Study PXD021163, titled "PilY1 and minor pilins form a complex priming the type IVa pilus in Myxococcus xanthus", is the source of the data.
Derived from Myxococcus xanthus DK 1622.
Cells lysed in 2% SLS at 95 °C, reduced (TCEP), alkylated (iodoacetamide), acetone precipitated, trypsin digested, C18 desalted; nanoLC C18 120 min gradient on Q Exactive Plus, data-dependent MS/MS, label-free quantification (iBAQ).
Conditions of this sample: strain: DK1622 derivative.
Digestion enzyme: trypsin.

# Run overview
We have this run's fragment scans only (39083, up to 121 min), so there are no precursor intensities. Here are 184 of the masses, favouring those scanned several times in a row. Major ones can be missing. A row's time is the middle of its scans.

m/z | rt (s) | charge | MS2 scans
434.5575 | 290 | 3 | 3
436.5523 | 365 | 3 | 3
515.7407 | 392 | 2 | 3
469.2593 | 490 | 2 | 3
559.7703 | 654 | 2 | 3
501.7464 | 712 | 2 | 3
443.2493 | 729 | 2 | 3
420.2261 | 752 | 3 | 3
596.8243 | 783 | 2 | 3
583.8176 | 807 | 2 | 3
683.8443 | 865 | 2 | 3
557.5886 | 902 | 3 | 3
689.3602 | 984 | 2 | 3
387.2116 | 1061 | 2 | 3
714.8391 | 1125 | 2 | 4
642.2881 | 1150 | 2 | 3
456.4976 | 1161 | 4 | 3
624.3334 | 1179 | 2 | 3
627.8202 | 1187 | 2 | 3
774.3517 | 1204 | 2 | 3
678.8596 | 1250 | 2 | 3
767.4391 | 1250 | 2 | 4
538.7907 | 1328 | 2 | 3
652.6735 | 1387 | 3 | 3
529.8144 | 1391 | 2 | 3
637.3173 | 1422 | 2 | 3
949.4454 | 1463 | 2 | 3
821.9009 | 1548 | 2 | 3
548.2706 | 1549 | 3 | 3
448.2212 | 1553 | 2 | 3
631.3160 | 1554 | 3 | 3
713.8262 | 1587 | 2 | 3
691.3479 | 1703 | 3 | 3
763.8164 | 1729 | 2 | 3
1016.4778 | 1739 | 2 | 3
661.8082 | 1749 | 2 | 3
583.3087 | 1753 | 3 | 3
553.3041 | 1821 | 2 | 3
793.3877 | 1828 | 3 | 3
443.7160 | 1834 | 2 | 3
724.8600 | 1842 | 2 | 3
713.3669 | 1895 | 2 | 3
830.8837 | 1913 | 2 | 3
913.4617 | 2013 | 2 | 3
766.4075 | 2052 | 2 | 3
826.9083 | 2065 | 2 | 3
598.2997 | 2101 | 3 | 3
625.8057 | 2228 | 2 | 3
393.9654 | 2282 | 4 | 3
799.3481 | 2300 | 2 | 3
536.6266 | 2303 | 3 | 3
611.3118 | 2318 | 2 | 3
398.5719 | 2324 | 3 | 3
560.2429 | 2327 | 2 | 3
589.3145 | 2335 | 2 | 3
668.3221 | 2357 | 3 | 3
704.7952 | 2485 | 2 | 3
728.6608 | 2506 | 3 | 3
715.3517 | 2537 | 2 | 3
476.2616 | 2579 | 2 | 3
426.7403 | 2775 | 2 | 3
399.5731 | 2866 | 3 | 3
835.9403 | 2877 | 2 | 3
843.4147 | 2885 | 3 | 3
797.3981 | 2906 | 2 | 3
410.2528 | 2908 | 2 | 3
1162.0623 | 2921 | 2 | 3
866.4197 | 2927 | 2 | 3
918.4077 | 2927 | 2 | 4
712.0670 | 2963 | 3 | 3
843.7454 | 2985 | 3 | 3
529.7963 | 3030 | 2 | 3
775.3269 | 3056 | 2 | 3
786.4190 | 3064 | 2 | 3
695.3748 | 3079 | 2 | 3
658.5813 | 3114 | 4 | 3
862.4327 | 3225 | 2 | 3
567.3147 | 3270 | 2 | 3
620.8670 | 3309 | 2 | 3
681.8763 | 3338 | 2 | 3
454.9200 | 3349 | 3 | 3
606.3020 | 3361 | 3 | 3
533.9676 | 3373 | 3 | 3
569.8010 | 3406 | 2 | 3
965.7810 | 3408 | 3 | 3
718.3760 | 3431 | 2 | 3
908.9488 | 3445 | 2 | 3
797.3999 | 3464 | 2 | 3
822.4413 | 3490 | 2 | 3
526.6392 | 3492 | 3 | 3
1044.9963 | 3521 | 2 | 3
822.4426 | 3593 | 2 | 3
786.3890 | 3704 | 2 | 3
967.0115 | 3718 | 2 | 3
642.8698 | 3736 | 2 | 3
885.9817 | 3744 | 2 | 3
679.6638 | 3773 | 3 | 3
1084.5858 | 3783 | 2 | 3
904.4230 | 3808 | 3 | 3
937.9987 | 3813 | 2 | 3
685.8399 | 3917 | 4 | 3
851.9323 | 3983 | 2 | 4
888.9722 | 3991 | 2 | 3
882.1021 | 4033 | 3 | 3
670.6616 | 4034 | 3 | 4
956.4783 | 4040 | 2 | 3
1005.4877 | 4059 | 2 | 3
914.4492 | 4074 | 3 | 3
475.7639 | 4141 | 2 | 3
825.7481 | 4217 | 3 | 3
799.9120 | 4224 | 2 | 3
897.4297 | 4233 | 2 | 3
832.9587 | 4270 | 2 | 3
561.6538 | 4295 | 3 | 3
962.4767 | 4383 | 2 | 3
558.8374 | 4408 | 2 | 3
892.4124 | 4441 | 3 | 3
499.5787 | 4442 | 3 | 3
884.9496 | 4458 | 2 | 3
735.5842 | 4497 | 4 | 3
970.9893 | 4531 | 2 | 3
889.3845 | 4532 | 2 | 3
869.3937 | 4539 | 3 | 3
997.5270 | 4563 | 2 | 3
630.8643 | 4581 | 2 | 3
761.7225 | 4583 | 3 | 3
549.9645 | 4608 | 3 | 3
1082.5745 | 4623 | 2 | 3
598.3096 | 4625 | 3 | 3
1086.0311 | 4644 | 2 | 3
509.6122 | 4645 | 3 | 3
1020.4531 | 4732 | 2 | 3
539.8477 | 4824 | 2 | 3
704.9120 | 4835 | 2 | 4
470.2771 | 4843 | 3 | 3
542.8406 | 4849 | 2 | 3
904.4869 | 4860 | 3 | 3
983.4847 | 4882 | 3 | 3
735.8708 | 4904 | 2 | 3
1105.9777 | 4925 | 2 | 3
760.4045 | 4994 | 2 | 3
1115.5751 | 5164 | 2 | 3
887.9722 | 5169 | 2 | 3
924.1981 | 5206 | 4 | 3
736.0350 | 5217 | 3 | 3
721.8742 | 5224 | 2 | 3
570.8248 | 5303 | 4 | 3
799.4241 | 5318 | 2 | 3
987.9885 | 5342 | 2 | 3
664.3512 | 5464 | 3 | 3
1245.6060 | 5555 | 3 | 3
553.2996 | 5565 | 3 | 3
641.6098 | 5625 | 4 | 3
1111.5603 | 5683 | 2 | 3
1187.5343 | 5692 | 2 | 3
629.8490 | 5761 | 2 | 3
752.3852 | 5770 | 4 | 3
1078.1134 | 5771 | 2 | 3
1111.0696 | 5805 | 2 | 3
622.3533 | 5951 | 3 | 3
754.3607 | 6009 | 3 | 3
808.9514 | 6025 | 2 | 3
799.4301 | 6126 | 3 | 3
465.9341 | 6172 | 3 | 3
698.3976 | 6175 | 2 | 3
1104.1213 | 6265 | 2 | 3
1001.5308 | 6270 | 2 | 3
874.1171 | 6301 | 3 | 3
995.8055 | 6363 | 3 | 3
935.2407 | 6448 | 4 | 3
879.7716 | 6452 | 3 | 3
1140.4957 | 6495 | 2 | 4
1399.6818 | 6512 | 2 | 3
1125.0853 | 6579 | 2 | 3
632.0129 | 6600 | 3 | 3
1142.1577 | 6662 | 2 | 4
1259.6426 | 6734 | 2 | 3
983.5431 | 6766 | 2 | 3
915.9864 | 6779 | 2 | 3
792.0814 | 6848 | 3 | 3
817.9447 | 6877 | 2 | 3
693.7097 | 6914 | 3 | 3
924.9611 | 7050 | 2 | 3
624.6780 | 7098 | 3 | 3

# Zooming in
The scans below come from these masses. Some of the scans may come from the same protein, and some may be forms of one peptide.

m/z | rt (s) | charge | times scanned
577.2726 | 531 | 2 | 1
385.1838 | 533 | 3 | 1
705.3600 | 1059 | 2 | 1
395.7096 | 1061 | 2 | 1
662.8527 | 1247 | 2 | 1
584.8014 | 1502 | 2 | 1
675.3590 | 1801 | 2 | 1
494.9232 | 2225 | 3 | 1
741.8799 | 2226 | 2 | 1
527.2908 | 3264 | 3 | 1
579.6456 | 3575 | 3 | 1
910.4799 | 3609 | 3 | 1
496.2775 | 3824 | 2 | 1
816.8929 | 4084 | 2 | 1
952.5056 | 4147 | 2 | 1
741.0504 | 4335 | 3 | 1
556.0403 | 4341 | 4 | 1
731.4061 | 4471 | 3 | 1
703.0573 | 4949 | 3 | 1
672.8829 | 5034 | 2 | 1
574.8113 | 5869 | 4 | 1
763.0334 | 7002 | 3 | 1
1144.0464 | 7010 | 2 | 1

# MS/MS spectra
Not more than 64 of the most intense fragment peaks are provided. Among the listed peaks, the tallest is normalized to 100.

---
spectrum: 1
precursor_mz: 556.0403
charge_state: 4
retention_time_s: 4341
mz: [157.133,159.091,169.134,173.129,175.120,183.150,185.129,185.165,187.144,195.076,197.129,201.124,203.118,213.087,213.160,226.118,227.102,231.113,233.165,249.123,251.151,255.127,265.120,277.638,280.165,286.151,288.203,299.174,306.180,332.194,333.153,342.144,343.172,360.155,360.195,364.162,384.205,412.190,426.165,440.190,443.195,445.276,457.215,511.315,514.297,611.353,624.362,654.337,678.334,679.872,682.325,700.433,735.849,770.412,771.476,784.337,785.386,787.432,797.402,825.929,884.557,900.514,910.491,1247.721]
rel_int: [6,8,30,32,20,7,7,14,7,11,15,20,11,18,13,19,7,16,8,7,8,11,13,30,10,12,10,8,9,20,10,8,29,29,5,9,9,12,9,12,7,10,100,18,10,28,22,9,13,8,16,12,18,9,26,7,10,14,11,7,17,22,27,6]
First choice: RADNPQYEPEHLAAALLGQK (0.99)
Source protein: Chaperone protein ClpB (clpB, Q1D277)
Assigned peaks:
332.194  y3
445.276  y4
700.433  y7
771.476  y8
884.557  y9
511.315  y10^2+
1247.721  y12
624.362  y12^2+
770.412  y14^2+
343.172  b3
457.215  b4
277.638  b5^2+
682.325  b6
679.872  y13-H2O^2+
825.929  y15-NH3^2+
440.190  b4-NH3
333.153  b6-NH3^2+
299.174  LGQ internal
364.162  PEH internal

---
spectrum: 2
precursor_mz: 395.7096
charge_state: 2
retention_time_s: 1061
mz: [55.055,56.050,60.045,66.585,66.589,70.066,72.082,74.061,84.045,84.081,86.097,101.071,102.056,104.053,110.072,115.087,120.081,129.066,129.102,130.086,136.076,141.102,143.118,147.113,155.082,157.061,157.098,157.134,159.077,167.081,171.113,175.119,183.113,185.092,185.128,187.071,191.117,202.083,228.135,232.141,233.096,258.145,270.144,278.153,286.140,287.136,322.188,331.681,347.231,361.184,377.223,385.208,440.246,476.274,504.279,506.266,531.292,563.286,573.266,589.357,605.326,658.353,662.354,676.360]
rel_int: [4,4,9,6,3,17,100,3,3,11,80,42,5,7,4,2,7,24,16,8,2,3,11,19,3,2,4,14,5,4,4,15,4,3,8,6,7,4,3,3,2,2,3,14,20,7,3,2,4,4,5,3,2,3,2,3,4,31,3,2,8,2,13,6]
First choice: GAVGEVMK (0.99)
Source protein: Chaperone protein ClpB (clpB, Q1D277)
Assigned peaks:
147.113  y1
278.153  y2
377.223  y3
506.266  y4
563.286  y5
662.354  y6
331.681  y6^2+
129.066  b2
228.135  b3
129.102  y1-H2O
130.086  y1-NH3
101.071  a2
143.118  AV-CO internal
157.098  VG internal
159.077  GE-CO internal
171.113  AV internal
187.071  GE internal
286.140  VGE internal
385.208  VGEV internal
72.082  V immonium
84.045  E-H2O immonium
84.081  K-NH3 immonium
102.056  E immonium
104.053  M immonium

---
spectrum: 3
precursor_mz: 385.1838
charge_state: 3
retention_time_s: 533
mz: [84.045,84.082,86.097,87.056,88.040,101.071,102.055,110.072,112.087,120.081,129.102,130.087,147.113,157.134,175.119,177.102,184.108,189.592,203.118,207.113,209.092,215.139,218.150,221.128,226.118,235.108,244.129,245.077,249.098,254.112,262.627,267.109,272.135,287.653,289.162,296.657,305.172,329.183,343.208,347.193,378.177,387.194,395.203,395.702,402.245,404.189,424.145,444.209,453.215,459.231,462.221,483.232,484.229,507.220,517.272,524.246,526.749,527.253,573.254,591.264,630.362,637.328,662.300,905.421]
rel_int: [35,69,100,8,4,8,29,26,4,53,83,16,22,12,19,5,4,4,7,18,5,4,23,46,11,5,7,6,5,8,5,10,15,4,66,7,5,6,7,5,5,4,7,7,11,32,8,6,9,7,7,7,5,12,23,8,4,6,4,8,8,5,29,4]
First choice: TFDKAEDEAK (0.99)
Source protein: Chaperone protein ClpB (clpB, Q1D277)
Assigned peaks:
147.113  y1
218.150  y2
347.193  y3
462.221  y4
591.264  y5
662.300  y6
395.702  y7^2+
905.421  y8
453.215  y8^2+
526.749  y9^2+
129.102  y1-H2O
130.087  y1-NH3
329.183  y3-H2O
444.209  y4-H2O
573.254  y5-H2O
221.128  a2
84.045  E-H2O immonium
84.082  K-NH3 immonium
88.040  D immonium
102.055  E immonium
120.081  F immonium
527.253  y9^2+ iso1

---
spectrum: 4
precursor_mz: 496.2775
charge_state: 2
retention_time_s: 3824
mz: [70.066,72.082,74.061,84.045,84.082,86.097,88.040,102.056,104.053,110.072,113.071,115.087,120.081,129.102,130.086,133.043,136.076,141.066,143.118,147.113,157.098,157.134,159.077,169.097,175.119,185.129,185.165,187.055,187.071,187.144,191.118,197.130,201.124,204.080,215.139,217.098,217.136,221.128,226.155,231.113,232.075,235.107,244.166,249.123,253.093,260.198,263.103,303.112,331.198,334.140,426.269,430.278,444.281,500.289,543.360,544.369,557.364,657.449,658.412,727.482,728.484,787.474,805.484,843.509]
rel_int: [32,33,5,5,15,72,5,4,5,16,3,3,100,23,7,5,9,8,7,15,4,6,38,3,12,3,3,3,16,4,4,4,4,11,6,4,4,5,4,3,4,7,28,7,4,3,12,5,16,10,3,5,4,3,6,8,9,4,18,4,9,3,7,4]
First choice: DAFTLLSPK (0.99)
Source protein: Glycerol-3-phosphate dehydrogenase (glpD, Q1CVY1)
Assigned peaks:
147.113  y1
244.166  y2
331.198  y3
444.281  y4
557.364  y5
658.412  y6
805.484  y7
187.071  b2
334.140  b3
129.102  y1-H2O
130.086  y1-NH3
226.155  y2-H2O
426.269  y4-H2O
787.474  y7-H2O
88.040  a1
159.077  a2
187.144  TL-CO internal
197.130  TL-H2O internal
201.124  LS internal
215.139  TL internal
221.128  FT-CO internal
231.113  FT-H2O internal
249.123  FT internal
70.066  P immonium
74.061  T immonium
84.082  K-NH3 immonium
86.097  L/I immonium
120.081  F immonium

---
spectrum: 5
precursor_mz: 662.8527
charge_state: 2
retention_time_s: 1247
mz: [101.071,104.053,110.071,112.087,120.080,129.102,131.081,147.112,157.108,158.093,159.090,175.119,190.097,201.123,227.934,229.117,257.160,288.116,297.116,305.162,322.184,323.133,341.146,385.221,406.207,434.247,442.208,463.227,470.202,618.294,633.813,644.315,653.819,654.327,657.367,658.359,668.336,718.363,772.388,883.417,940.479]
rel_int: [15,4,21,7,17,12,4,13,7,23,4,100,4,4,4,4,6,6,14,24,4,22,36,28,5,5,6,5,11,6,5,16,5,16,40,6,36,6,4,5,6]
First choice: RLDAPN[Deamidated]GASPAVR (0.80)
Source protein: Glycerol-3-phosphate dehydrogenase (glpD, Q1CVY1), if the peptide is right
Assigned peaks:
175.119  y1
657.367  y7
772.388  y8
940.479  y10
385.221  b3
668.336  b6
883.417  b9
157.108  y1-H2O
158.093  y1-NH3
257.160  y2-NH3
654.327  parent-NH3^2+
201.123  LD-CO internal
229.117  LD internal
341.146  APN[Deamidated]G internal
112.087  R-NH3 immonium

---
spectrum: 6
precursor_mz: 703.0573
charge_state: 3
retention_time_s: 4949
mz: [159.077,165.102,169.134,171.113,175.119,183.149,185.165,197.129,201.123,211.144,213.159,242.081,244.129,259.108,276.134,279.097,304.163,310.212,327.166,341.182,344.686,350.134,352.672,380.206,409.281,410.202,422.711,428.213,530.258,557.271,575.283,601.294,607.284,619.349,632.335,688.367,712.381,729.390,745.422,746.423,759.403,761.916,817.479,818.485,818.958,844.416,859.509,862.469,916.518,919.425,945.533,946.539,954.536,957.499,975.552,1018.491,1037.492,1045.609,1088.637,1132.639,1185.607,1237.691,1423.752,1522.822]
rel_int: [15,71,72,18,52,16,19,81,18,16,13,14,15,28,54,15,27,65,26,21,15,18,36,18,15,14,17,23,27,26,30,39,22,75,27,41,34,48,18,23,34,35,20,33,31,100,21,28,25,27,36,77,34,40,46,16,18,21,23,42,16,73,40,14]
First choice: FQPVLVGEPSVHDTISILR (0.90)
Source protein: Chaperone protein ClpB (clpB, Q1D277)
Assigned peaks:
175.119  y1
817.479  y7
954.536  y8
1237.691  y11
619.349  y11^2+
1423.752  y13
712.381  y13^2+
1522.822  y14
761.916  y14^2+
916.518  y17^2+
276.134  b2
259.108  b2-NH3
310.212  PVL internal
409.281  PVLV internal

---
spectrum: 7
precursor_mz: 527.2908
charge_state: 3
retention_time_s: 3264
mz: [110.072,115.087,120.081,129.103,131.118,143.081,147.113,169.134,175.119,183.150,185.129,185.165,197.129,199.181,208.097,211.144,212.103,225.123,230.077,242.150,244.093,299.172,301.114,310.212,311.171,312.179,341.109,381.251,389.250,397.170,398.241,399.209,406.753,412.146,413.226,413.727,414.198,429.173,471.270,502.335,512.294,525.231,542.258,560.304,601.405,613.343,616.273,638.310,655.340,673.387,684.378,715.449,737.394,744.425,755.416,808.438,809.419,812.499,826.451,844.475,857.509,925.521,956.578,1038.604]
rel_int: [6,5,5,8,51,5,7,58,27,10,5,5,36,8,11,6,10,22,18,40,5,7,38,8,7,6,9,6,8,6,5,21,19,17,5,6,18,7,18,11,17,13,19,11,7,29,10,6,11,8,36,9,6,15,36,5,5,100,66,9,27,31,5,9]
First choice: IQDNALVAAATLSHR (0.99)
Source protein: Chaperone protein ClpB (clpB, Q1D277)
Assigned peaks:
175.119  y1
312.179  y2
399.209  y3
512.294  y4
613.343  y5
684.378  y6
755.416  y7
826.451  y8
413.727  y8^2+
925.521  y9
1038.604  y10
242.150  b2
542.258  b5
655.340  b6
808.438  y8-H2O
809.419  y8-NH3
225.123  b2-NH3
525.231  b5-NH3
638.310  b6-NH3
299.172  NAL internal
301.114  DNA internal
398.241  NALV internal
414.198  DNAL internal
429.173  QDNA internal
110.072  H immonium

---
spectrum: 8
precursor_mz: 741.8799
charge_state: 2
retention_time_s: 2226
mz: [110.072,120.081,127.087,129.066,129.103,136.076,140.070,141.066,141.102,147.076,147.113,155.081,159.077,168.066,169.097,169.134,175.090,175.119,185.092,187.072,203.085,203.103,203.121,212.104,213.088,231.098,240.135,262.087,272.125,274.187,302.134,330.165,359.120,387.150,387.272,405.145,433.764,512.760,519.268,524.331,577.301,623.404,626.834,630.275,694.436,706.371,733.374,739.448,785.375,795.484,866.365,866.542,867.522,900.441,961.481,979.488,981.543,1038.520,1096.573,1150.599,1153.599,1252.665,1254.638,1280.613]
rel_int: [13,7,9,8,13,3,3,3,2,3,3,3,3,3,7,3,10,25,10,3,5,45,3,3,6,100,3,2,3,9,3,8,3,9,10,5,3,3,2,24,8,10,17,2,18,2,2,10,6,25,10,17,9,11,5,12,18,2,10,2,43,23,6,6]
First choice: TEVGDDATAVHLVR (0.99)
Source protein: Glycerol-3-phosphate dehydrogenase (glpD, Q1CVY1)
Assigned peaks:
175.119  y1
274.187  y2
387.272  y3
524.331  y4
623.404  y5
694.436  y6
795.484  y7
433.764  y8^2+
981.543  y9
1096.573  y10
1153.599  y11
577.301  y11^2+
1252.665  y12
626.834  y12^2+
231.098  b2
330.165  b3
213.088  b2-H2O
203.103  a2
733.374  parent-NH3^2+
159.077  DA-CO internal
187.072  DA internal
272.125  VGD internal
359.120  GDDA internal
387.150  VGDD internal
110.072  H immonium

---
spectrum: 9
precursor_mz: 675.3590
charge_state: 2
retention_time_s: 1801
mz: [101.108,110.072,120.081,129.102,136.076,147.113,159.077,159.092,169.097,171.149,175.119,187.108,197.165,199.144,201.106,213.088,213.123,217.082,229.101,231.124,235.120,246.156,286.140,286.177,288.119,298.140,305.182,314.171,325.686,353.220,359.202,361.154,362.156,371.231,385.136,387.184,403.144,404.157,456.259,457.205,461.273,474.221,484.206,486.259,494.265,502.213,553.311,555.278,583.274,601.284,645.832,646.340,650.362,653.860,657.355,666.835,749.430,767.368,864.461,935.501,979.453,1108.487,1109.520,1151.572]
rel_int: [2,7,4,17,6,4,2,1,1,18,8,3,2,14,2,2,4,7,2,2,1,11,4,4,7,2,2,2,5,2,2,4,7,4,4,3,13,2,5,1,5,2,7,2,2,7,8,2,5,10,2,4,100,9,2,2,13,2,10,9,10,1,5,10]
First choice: VVSEADVPPPPSR (0.99)
Source protein: Glycerol-3-phosphate dehydrogenase (glpD, Q1CVY1)
Assigned peaks:
175.119  y1
359.202  y3
456.259  y4
553.311  y5
650.362  y6
325.686  y6^2+
749.430  y7
864.461  y8
935.501  y9
1151.572  y11
199.144  b2
286.177  b3
486.259  b5
601.284  b6
583.274  b6-H2O
171.149  a2
169.097  VS-H2O internal
187.108  VS internal
217.082  SE internal
286.140  ADV internal
288.119  SEA internal
403.144  SEAD internal

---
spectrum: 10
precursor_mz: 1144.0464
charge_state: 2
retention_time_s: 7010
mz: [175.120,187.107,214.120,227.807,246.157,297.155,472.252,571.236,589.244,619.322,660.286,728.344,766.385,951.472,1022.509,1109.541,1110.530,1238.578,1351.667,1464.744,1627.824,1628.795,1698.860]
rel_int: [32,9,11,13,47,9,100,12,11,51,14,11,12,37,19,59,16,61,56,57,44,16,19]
First choice: ASESDVAYLLESANAFFPEAR (0.99)
Source protein: Glycerol-3-phosphate dehydrogenase (glpD, Q1CVY1)
Assigned peaks:
175.120  y1
246.157  y2
472.252  y4
619.322  y5
766.385  y6
951.472  y8
1022.509  y9
1109.541  y10
1238.578  y11
1351.667  y12
1464.744  y13
1627.824  y14
1698.860  y15
589.244  b6
660.286  b7
571.236  b6-H2O

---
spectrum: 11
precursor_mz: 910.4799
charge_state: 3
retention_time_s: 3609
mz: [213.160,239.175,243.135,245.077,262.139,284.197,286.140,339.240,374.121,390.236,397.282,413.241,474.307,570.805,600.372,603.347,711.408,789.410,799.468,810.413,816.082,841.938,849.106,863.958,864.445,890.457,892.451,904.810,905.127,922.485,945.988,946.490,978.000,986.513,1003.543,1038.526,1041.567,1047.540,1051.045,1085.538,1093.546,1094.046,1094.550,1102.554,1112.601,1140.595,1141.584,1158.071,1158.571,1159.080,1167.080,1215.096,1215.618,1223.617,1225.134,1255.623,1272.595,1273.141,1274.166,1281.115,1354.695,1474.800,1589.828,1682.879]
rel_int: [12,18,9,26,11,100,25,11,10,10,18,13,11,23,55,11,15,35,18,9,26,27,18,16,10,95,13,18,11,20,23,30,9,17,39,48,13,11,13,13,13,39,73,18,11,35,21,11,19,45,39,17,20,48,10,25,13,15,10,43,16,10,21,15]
First choice: ALVLEQGQAHGATVVDHLTGEEVTVR (0.99)
Source protein: Glycerol-3-phosphate dehydrogenase (glpD, Q1CVY1)
Assigned peaks:
474.307  y4
603.347  y5
789.410  y7
890.457  y8
1003.543  y9
1140.595  y10
570.805  y10^2+
1255.623  y11
1354.695  y12
1682.879  y16
841.938  y16^2+
945.988  y18^2+
1038.526  y20^2+
1102.554  y21^2+
1167.080  y22^2+
1223.617  y23^2+
816.082  y23^3+
1273.141  y24^2+
849.106  y24^3+
284.197  b3
397.282  b4
711.408  b7
1474.800  b15
1589.828  b16
863.958  b17^2+
986.513  y9-NH3
1093.546  y21-H2O^2+
1094.046  y21-NH3^2+
1158.071  y22-H2O^2+
1215.096  y23-NH3^2+
904.810  parent-NH3^3+
213.160  LV internal
243.135  LE internal
946.490  y18^2+ iso1
1094.550  y21-NH3^2+ iso1
1158.571  y22-H2O^2+ iso1
1159.080  y22-H2O^2+ iso2

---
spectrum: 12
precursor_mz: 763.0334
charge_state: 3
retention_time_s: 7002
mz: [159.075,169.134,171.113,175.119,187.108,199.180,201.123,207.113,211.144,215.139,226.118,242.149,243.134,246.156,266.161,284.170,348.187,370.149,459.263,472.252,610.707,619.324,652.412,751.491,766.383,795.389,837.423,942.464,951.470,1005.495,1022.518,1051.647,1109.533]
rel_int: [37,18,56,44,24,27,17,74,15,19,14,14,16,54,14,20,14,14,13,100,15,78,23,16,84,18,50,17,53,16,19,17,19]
Same neutral mass as scan 10, in a different charge state and at about the same time. Recurring here: that scan's y1, y2, y4, y5, y6, y8, y9 and y10.
First choice: ASESDVAYLLESANAFFPEAR (0.99)
Source protein: Glycerol-3-phosphate dehydrogenase (glpD, Q1CVY1)
Assigned peaks:
175.119  y1
246.156  y2
472.252  y4
619.324  y5
766.383  y6
837.423  y7
951.470  y8
1022.518  y9
1109.533  y10
159.075  b2
1005.495  y9-NH3
171.113  VA internal
215.139  LE-CO internal
243.134  LE internal

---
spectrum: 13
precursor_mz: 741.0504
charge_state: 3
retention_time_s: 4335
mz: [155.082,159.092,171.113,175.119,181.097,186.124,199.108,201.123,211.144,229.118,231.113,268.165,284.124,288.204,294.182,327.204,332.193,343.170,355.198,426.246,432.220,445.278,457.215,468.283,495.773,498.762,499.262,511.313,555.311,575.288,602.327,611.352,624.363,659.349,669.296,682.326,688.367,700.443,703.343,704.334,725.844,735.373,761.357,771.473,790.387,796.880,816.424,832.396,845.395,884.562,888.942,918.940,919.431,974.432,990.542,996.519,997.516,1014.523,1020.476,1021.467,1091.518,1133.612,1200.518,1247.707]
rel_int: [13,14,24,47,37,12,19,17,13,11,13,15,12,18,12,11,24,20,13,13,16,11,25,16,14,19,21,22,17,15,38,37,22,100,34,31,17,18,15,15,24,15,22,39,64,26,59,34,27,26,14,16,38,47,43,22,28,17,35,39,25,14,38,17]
The same neutral mass as scan 1, in a different charge state and at about the same time. Recurring here: that scan's y3, y4, y7, y8, y9, y10^2+, y12 and y12^2+.
First choice: RADNPQYEPEHLAAALLGQK (0.99)
Source protein: Chaperone protein ClpB (clpB, Q1D277)
Assigned peaks:
332.193  y3
445.278  y4
700.443  y7
771.473  y8
884.562  y9
511.313  y10^2+
1247.707  y12
624.363  y12^2+
997.516  y18^2+
343.170  b3
457.215  b4
682.326  b6
845.395  b7
974.432  b8
1200.518  b10
669.296  b11^2+
725.844  b12^2+
761.357  b13^2+
796.880  b14^2+
832.396  b15^2+
888.942  b16^2+
735.373  parent-NH3^3+
327.204  LAAA internal

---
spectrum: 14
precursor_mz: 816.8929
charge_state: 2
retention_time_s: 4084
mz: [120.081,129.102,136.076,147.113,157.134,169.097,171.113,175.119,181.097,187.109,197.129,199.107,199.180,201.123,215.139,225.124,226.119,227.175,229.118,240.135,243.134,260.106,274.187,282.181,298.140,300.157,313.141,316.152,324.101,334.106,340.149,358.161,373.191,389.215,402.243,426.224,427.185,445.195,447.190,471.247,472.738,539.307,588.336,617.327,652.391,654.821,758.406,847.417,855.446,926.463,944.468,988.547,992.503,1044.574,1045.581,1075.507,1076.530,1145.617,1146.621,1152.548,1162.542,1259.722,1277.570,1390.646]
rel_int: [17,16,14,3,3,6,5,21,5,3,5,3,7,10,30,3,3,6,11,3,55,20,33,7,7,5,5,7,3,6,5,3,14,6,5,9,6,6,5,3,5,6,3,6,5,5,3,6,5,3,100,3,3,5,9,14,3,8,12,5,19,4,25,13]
First choice: IEIDSMPTELDDVR (0.99)
Source protein: Chaperone protein ClpB (clpB, Q1D277)
Assigned peaks:
175.119  y1
274.187  y2
389.215  y3
617.327  y5
847.417  y7
944.468  y8
472.738  y8^2+
1075.507  y9
1162.542  y10
1277.570  y11
1390.646  y12
243.134  b2
471.247  b4
926.463  y8-H2O
225.124  b2-H2O
215.139  a2
171.113  PT-CO internal
181.097  PT-H2O internal
199.107  PT internal
201.123  ID-CO internal
229.118  ID internal
298.140  IDS-H2O internal
316.152  IDS internal
334.106  DSM internal
340.149  EID-H2O internal
358.161  EID internal
445.195  EIDS internal
447.190  IDSM internal

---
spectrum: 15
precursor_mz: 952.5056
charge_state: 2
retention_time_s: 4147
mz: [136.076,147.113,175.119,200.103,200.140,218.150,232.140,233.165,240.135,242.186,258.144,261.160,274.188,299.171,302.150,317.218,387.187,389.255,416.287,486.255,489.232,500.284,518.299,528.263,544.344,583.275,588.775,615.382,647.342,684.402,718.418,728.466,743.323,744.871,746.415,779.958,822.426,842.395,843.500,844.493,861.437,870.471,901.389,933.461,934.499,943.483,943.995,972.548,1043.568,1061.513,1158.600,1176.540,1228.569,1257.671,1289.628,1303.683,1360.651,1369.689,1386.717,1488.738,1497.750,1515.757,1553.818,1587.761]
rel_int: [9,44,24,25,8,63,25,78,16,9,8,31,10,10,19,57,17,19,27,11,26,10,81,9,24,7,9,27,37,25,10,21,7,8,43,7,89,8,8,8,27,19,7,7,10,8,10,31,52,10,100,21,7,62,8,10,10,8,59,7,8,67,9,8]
First choice: FLKEEVDAEDIAQVVAK (0.99)
Source protein: Chaperone protein ClpB (clpB, Q1D277)
Assigned peaks:
147.113  y1
218.150  y2
317.218  y3
416.287  y4
544.344  y5
615.382  y6
728.466  y7
843.500  y8
972.548  y9
1043.568  y10
1158.600  y11
1257.671  y12
1386.717  y13
1515.757  y14
822.426  y15^2+
261.160  b2
389.255  b3
518.299  b4
647.342  b5
746.415  b6
861.437  b7
1061.513  b9
1176.540  b10
588.775  b10^2+
1289.628  b11
1360.651  b12
1488.738  b13
744.871  b13^2+
200.140  y2-H2O
1369.689  y13-NH3
1497.750  y14-H2O
500.284  b4-H2O
233.165  a2
718.418  a6
943.995  parent-NH3^2+
200.103  AQ internal
240.135  KE-H2O internal
242.186  LK internal
258.144  KE internal
299.171  AQV internal
387.187  KEE internal
486.255  KEEV internal

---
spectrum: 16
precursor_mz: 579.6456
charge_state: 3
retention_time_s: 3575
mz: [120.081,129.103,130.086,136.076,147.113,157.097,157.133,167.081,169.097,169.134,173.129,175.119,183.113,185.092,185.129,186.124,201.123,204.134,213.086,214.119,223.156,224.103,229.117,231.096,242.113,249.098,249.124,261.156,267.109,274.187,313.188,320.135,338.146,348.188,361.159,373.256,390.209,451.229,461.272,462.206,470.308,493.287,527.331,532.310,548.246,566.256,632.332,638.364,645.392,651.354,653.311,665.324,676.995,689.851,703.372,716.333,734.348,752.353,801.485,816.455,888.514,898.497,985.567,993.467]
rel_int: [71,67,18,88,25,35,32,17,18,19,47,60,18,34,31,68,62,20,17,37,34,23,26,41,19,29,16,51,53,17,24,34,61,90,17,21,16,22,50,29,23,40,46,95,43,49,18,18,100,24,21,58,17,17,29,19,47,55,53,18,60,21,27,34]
First choice: EHAIDVSPSGVLAISGGK (0.99)
Source protein: Glycerol-3-phosphate dehydrogenase (glpD, Q1CVY1)
Assigned peaks:
147.113  y1
204.134  y2
261.156  y3
348.188  y4
461.272  y5
532.310  y6
645.392  y7
801.485  y9
888.514  y10
985.567  y11
493.287  y11^2+
267.109  b2
338.146  b3
451.229  b4
566.256  b5
665.324  b6
752.353  b7
993.467  b10
129.103  y1-H2O
130.086  y1-NH3
186.124  y2-H2O
249.098  b2-H2O
320.135  b3-H2O
548.246  b5-H2O
734.348  b7-H2O
157.097  GV internal
157.133  AI-CO internal
167.081  SP-H2O internal
173.129  IS-CO internal
183.113  IS-H2O internal
185.092  SP internal
185.129  AI internal
201.123  IS internal
224.103  PSG-H2O internal
229.117  ID internal
242.113  PSG internal

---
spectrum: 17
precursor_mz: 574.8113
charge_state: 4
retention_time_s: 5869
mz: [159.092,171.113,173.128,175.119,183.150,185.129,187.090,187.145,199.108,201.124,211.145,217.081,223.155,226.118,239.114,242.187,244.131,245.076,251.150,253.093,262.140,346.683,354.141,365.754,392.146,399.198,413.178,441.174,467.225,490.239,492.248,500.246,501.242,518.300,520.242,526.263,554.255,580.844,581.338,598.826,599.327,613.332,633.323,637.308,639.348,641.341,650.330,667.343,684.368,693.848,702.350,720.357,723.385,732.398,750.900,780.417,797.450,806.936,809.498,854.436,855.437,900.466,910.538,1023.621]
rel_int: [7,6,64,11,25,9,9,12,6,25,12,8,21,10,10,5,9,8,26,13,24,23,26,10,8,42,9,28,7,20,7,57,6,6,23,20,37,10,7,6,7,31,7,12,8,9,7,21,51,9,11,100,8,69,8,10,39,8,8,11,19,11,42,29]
First choice: SLKDEFISSEHLLLALTHDK (0.99)
Source protein: Chaperone protein ClpB (clpB, Q1D277)
Assigned peaks:
262.140  y2
399.198  y3
500.246  y4
613.332  y5
684.368  y6
797.450  y7
910.538  y8
1023.621  y9
580.844  y10^2+
732.398  y13^2+
201.124  b2
720.357  b6
637.308  b11^2+
693.848  b12^2+
806.936  b14^2+
244.131  y2-H2O
667.343  y6-NH3
702.350  b6-H2O
173.128  a2
185.129  LA internal
217.081  SE internal
223.155  HL-CO internal
239.114  TH internal
242.187  LK internal
245.076  DE internal
251.150  HL internal
253.093  HD internal
354.141  SEH internal
392.146  DEF internal
441.174  SSEH internal
467.225  SEHL internal
520.242  KDEF internal

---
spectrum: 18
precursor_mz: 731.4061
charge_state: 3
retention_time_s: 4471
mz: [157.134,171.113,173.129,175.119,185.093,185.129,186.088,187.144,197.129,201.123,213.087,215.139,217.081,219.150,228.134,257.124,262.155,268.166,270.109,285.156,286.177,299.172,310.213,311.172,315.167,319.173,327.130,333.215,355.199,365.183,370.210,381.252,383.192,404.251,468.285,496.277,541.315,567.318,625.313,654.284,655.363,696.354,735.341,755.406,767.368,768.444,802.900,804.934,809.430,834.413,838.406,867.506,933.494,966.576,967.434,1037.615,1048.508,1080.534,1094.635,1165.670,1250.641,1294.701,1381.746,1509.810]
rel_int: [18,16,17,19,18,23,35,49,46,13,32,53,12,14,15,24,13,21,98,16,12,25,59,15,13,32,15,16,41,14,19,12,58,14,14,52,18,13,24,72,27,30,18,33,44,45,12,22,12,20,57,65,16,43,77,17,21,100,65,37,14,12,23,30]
First choice: LTLANAVGASEAGAVVLNHASVK (0.99)
Source protein: Glycerol-3-phosphate dehydrogenase (glpD, Q1CVY1)
Assigned peaks:
333.215  y3
404.251  y4
541.315  y5
768.444  y7
867.506  y8
966.576  y9
1037.615  y10
1094.635  y11
1165.670  y12
1294.701  y13
1381.746  y14
1509.810  y16
755.406  y16^2+
804.934  y17^2+
215.139  b2
262.155  y5-H2O^2+
319.173  y6-H2O^2+
197.129  b2-H2O
310.213  b3-H2O
381.252  b4-H2O
496.277  b5-NH3
567.318  b6-NH3
187.144  a2
157.134  LA-CO internal
171.113  AV internal
185.129  LA internal
186.088  AN internal
217.081  SE internal
228.134  LN internal
257.124  ANA internal
268.166  TLA-H2O internal
285.156  NAV internal
286.177  TLA internal
299.172  LAN internal
315.167  VGAS internal
370.210  LANA internal

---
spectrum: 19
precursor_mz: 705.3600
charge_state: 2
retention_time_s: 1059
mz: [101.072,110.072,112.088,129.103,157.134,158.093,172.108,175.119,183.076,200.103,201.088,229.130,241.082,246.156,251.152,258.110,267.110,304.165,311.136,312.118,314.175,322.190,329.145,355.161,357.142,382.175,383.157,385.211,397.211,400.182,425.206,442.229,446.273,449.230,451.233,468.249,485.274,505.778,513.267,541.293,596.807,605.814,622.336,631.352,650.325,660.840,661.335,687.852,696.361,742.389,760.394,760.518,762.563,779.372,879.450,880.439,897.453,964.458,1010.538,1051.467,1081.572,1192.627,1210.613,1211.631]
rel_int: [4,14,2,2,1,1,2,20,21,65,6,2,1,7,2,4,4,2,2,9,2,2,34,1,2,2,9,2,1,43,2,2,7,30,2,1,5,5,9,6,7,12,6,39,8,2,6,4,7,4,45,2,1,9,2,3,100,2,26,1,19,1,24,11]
First choice: AQEAIHEGQSLAR (0.99)
Source protein: Chaperone protein ClpB (clpB, Q1D277)
Assigned peaks:
175.119  y1
246.156  y2
446.273  y4
631.352  y6
760.394  y7
897.453  y8
449.230  y8^2+
1010.538  y9
505.778  y9^2+
1081.572  y10
541.293  y10^2+
1210.613  y11
605.814  y11^2+
200.103  b2
329.145  b3
400.182  b4
513.267  b5
650.325  b6
779.372  b7
964.458  b9
158.093  y1-NH3
229.130  y2-NH3
742.389  y7-H2O
879.450  y8-H2O
596.807  y11-H2O^2+
660.840  y12-H2O^2+
661.335  y12-NH3^2+
183.076  b2-NH3
311.136  b3-H2O
312.118  b3-NH3
382.175  b4-H2O
383.157  b4-NH3
172.108  a2
485.274  a5
696.361  parent-H2O^2+
201.088  EA internal
251.152  IH internal
258.110  QE internal
267.110  HE internal
322.190  AIH internal
442.229  QEAI internal
451.233  EAIH internal
101.072  Q immonium
110.072  H immonium
112.088  R-NH3 immonium

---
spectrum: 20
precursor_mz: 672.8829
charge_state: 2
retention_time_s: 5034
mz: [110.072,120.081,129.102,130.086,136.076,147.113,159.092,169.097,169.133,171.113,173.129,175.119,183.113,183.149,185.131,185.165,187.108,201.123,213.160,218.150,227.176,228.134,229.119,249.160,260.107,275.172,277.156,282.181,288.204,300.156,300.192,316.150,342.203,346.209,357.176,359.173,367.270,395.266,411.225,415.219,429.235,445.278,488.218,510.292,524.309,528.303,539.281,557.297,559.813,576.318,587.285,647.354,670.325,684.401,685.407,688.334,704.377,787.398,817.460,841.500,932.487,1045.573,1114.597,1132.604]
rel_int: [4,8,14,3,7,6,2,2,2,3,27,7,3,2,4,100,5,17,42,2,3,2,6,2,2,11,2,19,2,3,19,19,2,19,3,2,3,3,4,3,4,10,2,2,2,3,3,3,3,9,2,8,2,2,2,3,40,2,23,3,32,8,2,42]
First choice: LVSLDLGAMVAGAK (0.99)
Source protein: Chaperone protein ClpB (clpB, Q1D277)
Assigned peaks:
147.113  y1
218.150  y2
275.172  y3
346.209  y4
445.278  y5
576.318  y6
647.354  y7
704.377  y8
817.460  y9
932.487  y10
1045.573  y11
1132.604  y12
213.160  b2
300.192  b3
528.303  b5
129.102  y1-H2O
130.086  y1-NH3
201.123  y2-NH3
1114.597  y12-H2O
282.181  b3-H2O
395.266  b4-H2O
510.292  b5-H2O
185.165  a2
169.097  VS-H2O internal
171.113  LG internal
187.108  VS internal
228.134  VAG internal
229.119  LD internal
260.107  GAM internal
316.150  SLD internal
342.203  LDL internal
357.176  DLGA internal
359.173  GAMV internal
415.219  VSLD internal
429.235  SLDL internal

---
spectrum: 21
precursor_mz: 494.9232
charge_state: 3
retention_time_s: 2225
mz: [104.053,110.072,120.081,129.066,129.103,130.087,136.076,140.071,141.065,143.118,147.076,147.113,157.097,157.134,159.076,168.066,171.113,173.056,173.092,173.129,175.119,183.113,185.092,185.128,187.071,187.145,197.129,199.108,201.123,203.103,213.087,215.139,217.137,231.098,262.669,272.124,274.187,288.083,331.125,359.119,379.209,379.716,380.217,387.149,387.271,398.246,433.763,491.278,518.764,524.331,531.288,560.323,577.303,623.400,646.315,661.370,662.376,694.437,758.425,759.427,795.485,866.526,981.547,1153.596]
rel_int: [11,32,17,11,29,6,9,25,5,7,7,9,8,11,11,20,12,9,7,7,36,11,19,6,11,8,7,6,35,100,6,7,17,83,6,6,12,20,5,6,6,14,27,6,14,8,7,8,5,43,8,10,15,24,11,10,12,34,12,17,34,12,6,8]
Same neutral mass as scan 8, at another charge and at about the same time. The peaks in common include scan 8's y4, y5, y6, y7, y8^2+, y9, y11 and y11^2+.
First choice: TEVGDDATAVHLVR (0.99)
Source protein: Glycerol-3-phosphate dehydrogenase (glpD, Q1CVY1)
Assigned peaks:
175.119  y1
274.187  y2
387.271  y3
524.331  y4
262.669  y4^2+
623.400  y5
694.437  y6
795.485  y7
398.246  y7^2+
866.526  y8
433.763  y8^2+
981.547  y9
491.278  y9^2+
1153.596  y11
577.303  y11^2+
231.098  b2
213.087  b2-H2O
203.103  a2
129.103  VG-CO internal
143.118  AV-CO internal
157.097  VG internal
159.076  DA-CO internal
171.113  AV internal
173.056  GD internal
173.092  AT internal
187.071  DA internal
272.124  VGD internal
288.083  GDD internal
359.119  GDDA internal
387.149  VGDD internal
110.072  H immonium

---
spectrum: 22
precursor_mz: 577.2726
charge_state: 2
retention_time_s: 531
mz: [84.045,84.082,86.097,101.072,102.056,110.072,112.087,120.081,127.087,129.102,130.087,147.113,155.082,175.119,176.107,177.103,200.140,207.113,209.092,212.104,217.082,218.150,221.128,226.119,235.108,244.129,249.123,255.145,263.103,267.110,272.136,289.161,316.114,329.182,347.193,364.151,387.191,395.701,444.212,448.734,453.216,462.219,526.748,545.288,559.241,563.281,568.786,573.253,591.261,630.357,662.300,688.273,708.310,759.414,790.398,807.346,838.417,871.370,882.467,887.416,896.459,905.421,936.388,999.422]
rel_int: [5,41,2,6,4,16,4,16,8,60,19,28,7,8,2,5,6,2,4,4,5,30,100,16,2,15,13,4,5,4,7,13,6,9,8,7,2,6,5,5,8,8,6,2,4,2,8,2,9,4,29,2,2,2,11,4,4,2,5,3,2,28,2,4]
The same neutral mass as scan 3, at another charge and at about the same time. Recurring here: scan 3's y3, y4, y5, y6, y7^2+, y8, y8^2+ and y9^2+.
First choice: TFDKAEDEAK (0.99)
Source protein: Chaperone protein ClpB (clpB, Q1D277)
Assigned peaks:
147.113  y1
218.150  y2
347.193  y3
462.219  y4
591.261  y5
662.300  y6
790.398  y7
395.701  y7^2+
905.421  y8
453.216  y8^2+
526.748  y9^2+
249.123  b2
364.151  b3
563.281  b5
807.346  b7
936.388  b8
129.102  y1-H2O
130.087  y1-NH3
200.140  y2-H2O
329.182  y3-H2O
444.212  y4-H2O
573.253  y5-H2O
387.191  y7-NH3^2+
887.416  y8-H2O
221.128  a2
235.108  FD-CO internal
244.129  DK internal
263.103  FD internal
316.114  AED internal
84.045  E-H2O immonium
84.082  K-NH3 immonium
102.056  E immonium
120.081  F immonium

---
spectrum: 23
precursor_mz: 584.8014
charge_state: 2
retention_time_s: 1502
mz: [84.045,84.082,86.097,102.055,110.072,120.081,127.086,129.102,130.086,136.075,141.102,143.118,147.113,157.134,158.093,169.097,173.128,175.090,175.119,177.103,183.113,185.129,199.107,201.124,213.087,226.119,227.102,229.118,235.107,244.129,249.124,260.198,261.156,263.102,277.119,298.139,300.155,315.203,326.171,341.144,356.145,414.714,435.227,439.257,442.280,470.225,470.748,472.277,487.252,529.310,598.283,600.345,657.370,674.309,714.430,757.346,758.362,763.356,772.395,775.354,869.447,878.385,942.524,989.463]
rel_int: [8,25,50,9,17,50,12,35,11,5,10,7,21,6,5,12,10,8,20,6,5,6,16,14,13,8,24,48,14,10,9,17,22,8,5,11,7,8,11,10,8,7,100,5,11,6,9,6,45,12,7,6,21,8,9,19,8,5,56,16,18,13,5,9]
First choice: LDAPN[Deamidated]GASPAVR (0.99)
Source protein: Glycerol-3-phosphate dehydrogenase (glpD, Q1CVY1)
Assigned peaks:
175.119  y1
442.280  y4
529.310  y5
600.345  y6
657.370  y7
772.395  y8
869.447  y9
435.227  y9^2+
470.748  y10^2+
229.118  b2
300.155  b3
158.093  y1-NH3
878.385  b10-NH3
201.124  a2
341.144  APN[Deamidated]G internal
86.097  L/I immonium

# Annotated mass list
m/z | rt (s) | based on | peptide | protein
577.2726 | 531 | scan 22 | TFDKAEDEAK | clpB
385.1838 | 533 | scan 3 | TFDKAEDEAK | clpB
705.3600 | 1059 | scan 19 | AQEAIHEGQSLAR | clpB
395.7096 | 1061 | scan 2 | GAVGEVMK | clpB
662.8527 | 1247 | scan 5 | RLDAPN[Deamidated]GASPAVR (uncertain) | glpD, if the peptide is right
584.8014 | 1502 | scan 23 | LDAPN[Deamidated]GASPAVR | glpD
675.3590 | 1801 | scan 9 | VVSEADVPPPPSR | glpD
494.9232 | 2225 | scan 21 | TEVGDDATAVHLVR | glpD
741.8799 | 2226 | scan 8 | TEVGDDATAVHLVR | glpD
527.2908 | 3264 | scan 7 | IQDNALVAAATLSHR | clpB
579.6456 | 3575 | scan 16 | EHAIDVSPSGVLAISGGK | glpD
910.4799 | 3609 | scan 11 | ALVLEQGQAHGATVVDHLTGEEVTVR | glpD
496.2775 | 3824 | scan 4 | DAFTLLSPK | glpD
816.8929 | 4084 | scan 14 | IEIDSMPTELDDVR | clpB
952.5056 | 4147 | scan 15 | FLKEEVDAEDIAQVVAK | clpB
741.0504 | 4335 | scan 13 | RADNPQYEPEHLAAALLGQK | clpB
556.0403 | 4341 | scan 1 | RADNPQYEPEHLAAALLGQK | clpB
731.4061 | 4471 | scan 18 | LTLANAVGASEAGAVVLNHASVK | glpD
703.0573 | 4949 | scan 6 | FQPVLVGEPSVHDTISILR | clpB
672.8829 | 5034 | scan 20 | LVSLDLGAMVAGAK | clpB
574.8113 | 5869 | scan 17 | SLKDEFISSEHLLLALTHDK | clpB
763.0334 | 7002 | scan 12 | ASESDVAYLLESANAFFPEAR | glpD
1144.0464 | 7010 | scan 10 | ASESDVAYLLESANAFFPEAR | glpD

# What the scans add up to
- Scans 1, 2, 3, 6, 7, 13, 14, 15, 17, 19, 20 and 22: 10 peptides of Chaperone protein ClpB (clpB, Q1D277). These scans cover residues 10-42, 89-126, 236-249, 332-350, 364-378, 402-415 and 528-544 of its 874 residues.
- Scans 4, 8, 9, 10, 11, 12, 16, 18, 21 and 23: 8 peptides of Glycerol-3-phosphate dehydrogenase (glpD, Q1CVY1). These scans cover residues 11-23, 188-236, 254-265, 283-291, 323-343, 377-394 and 444-457 of its 565 residues. Scan 5 may belong here too.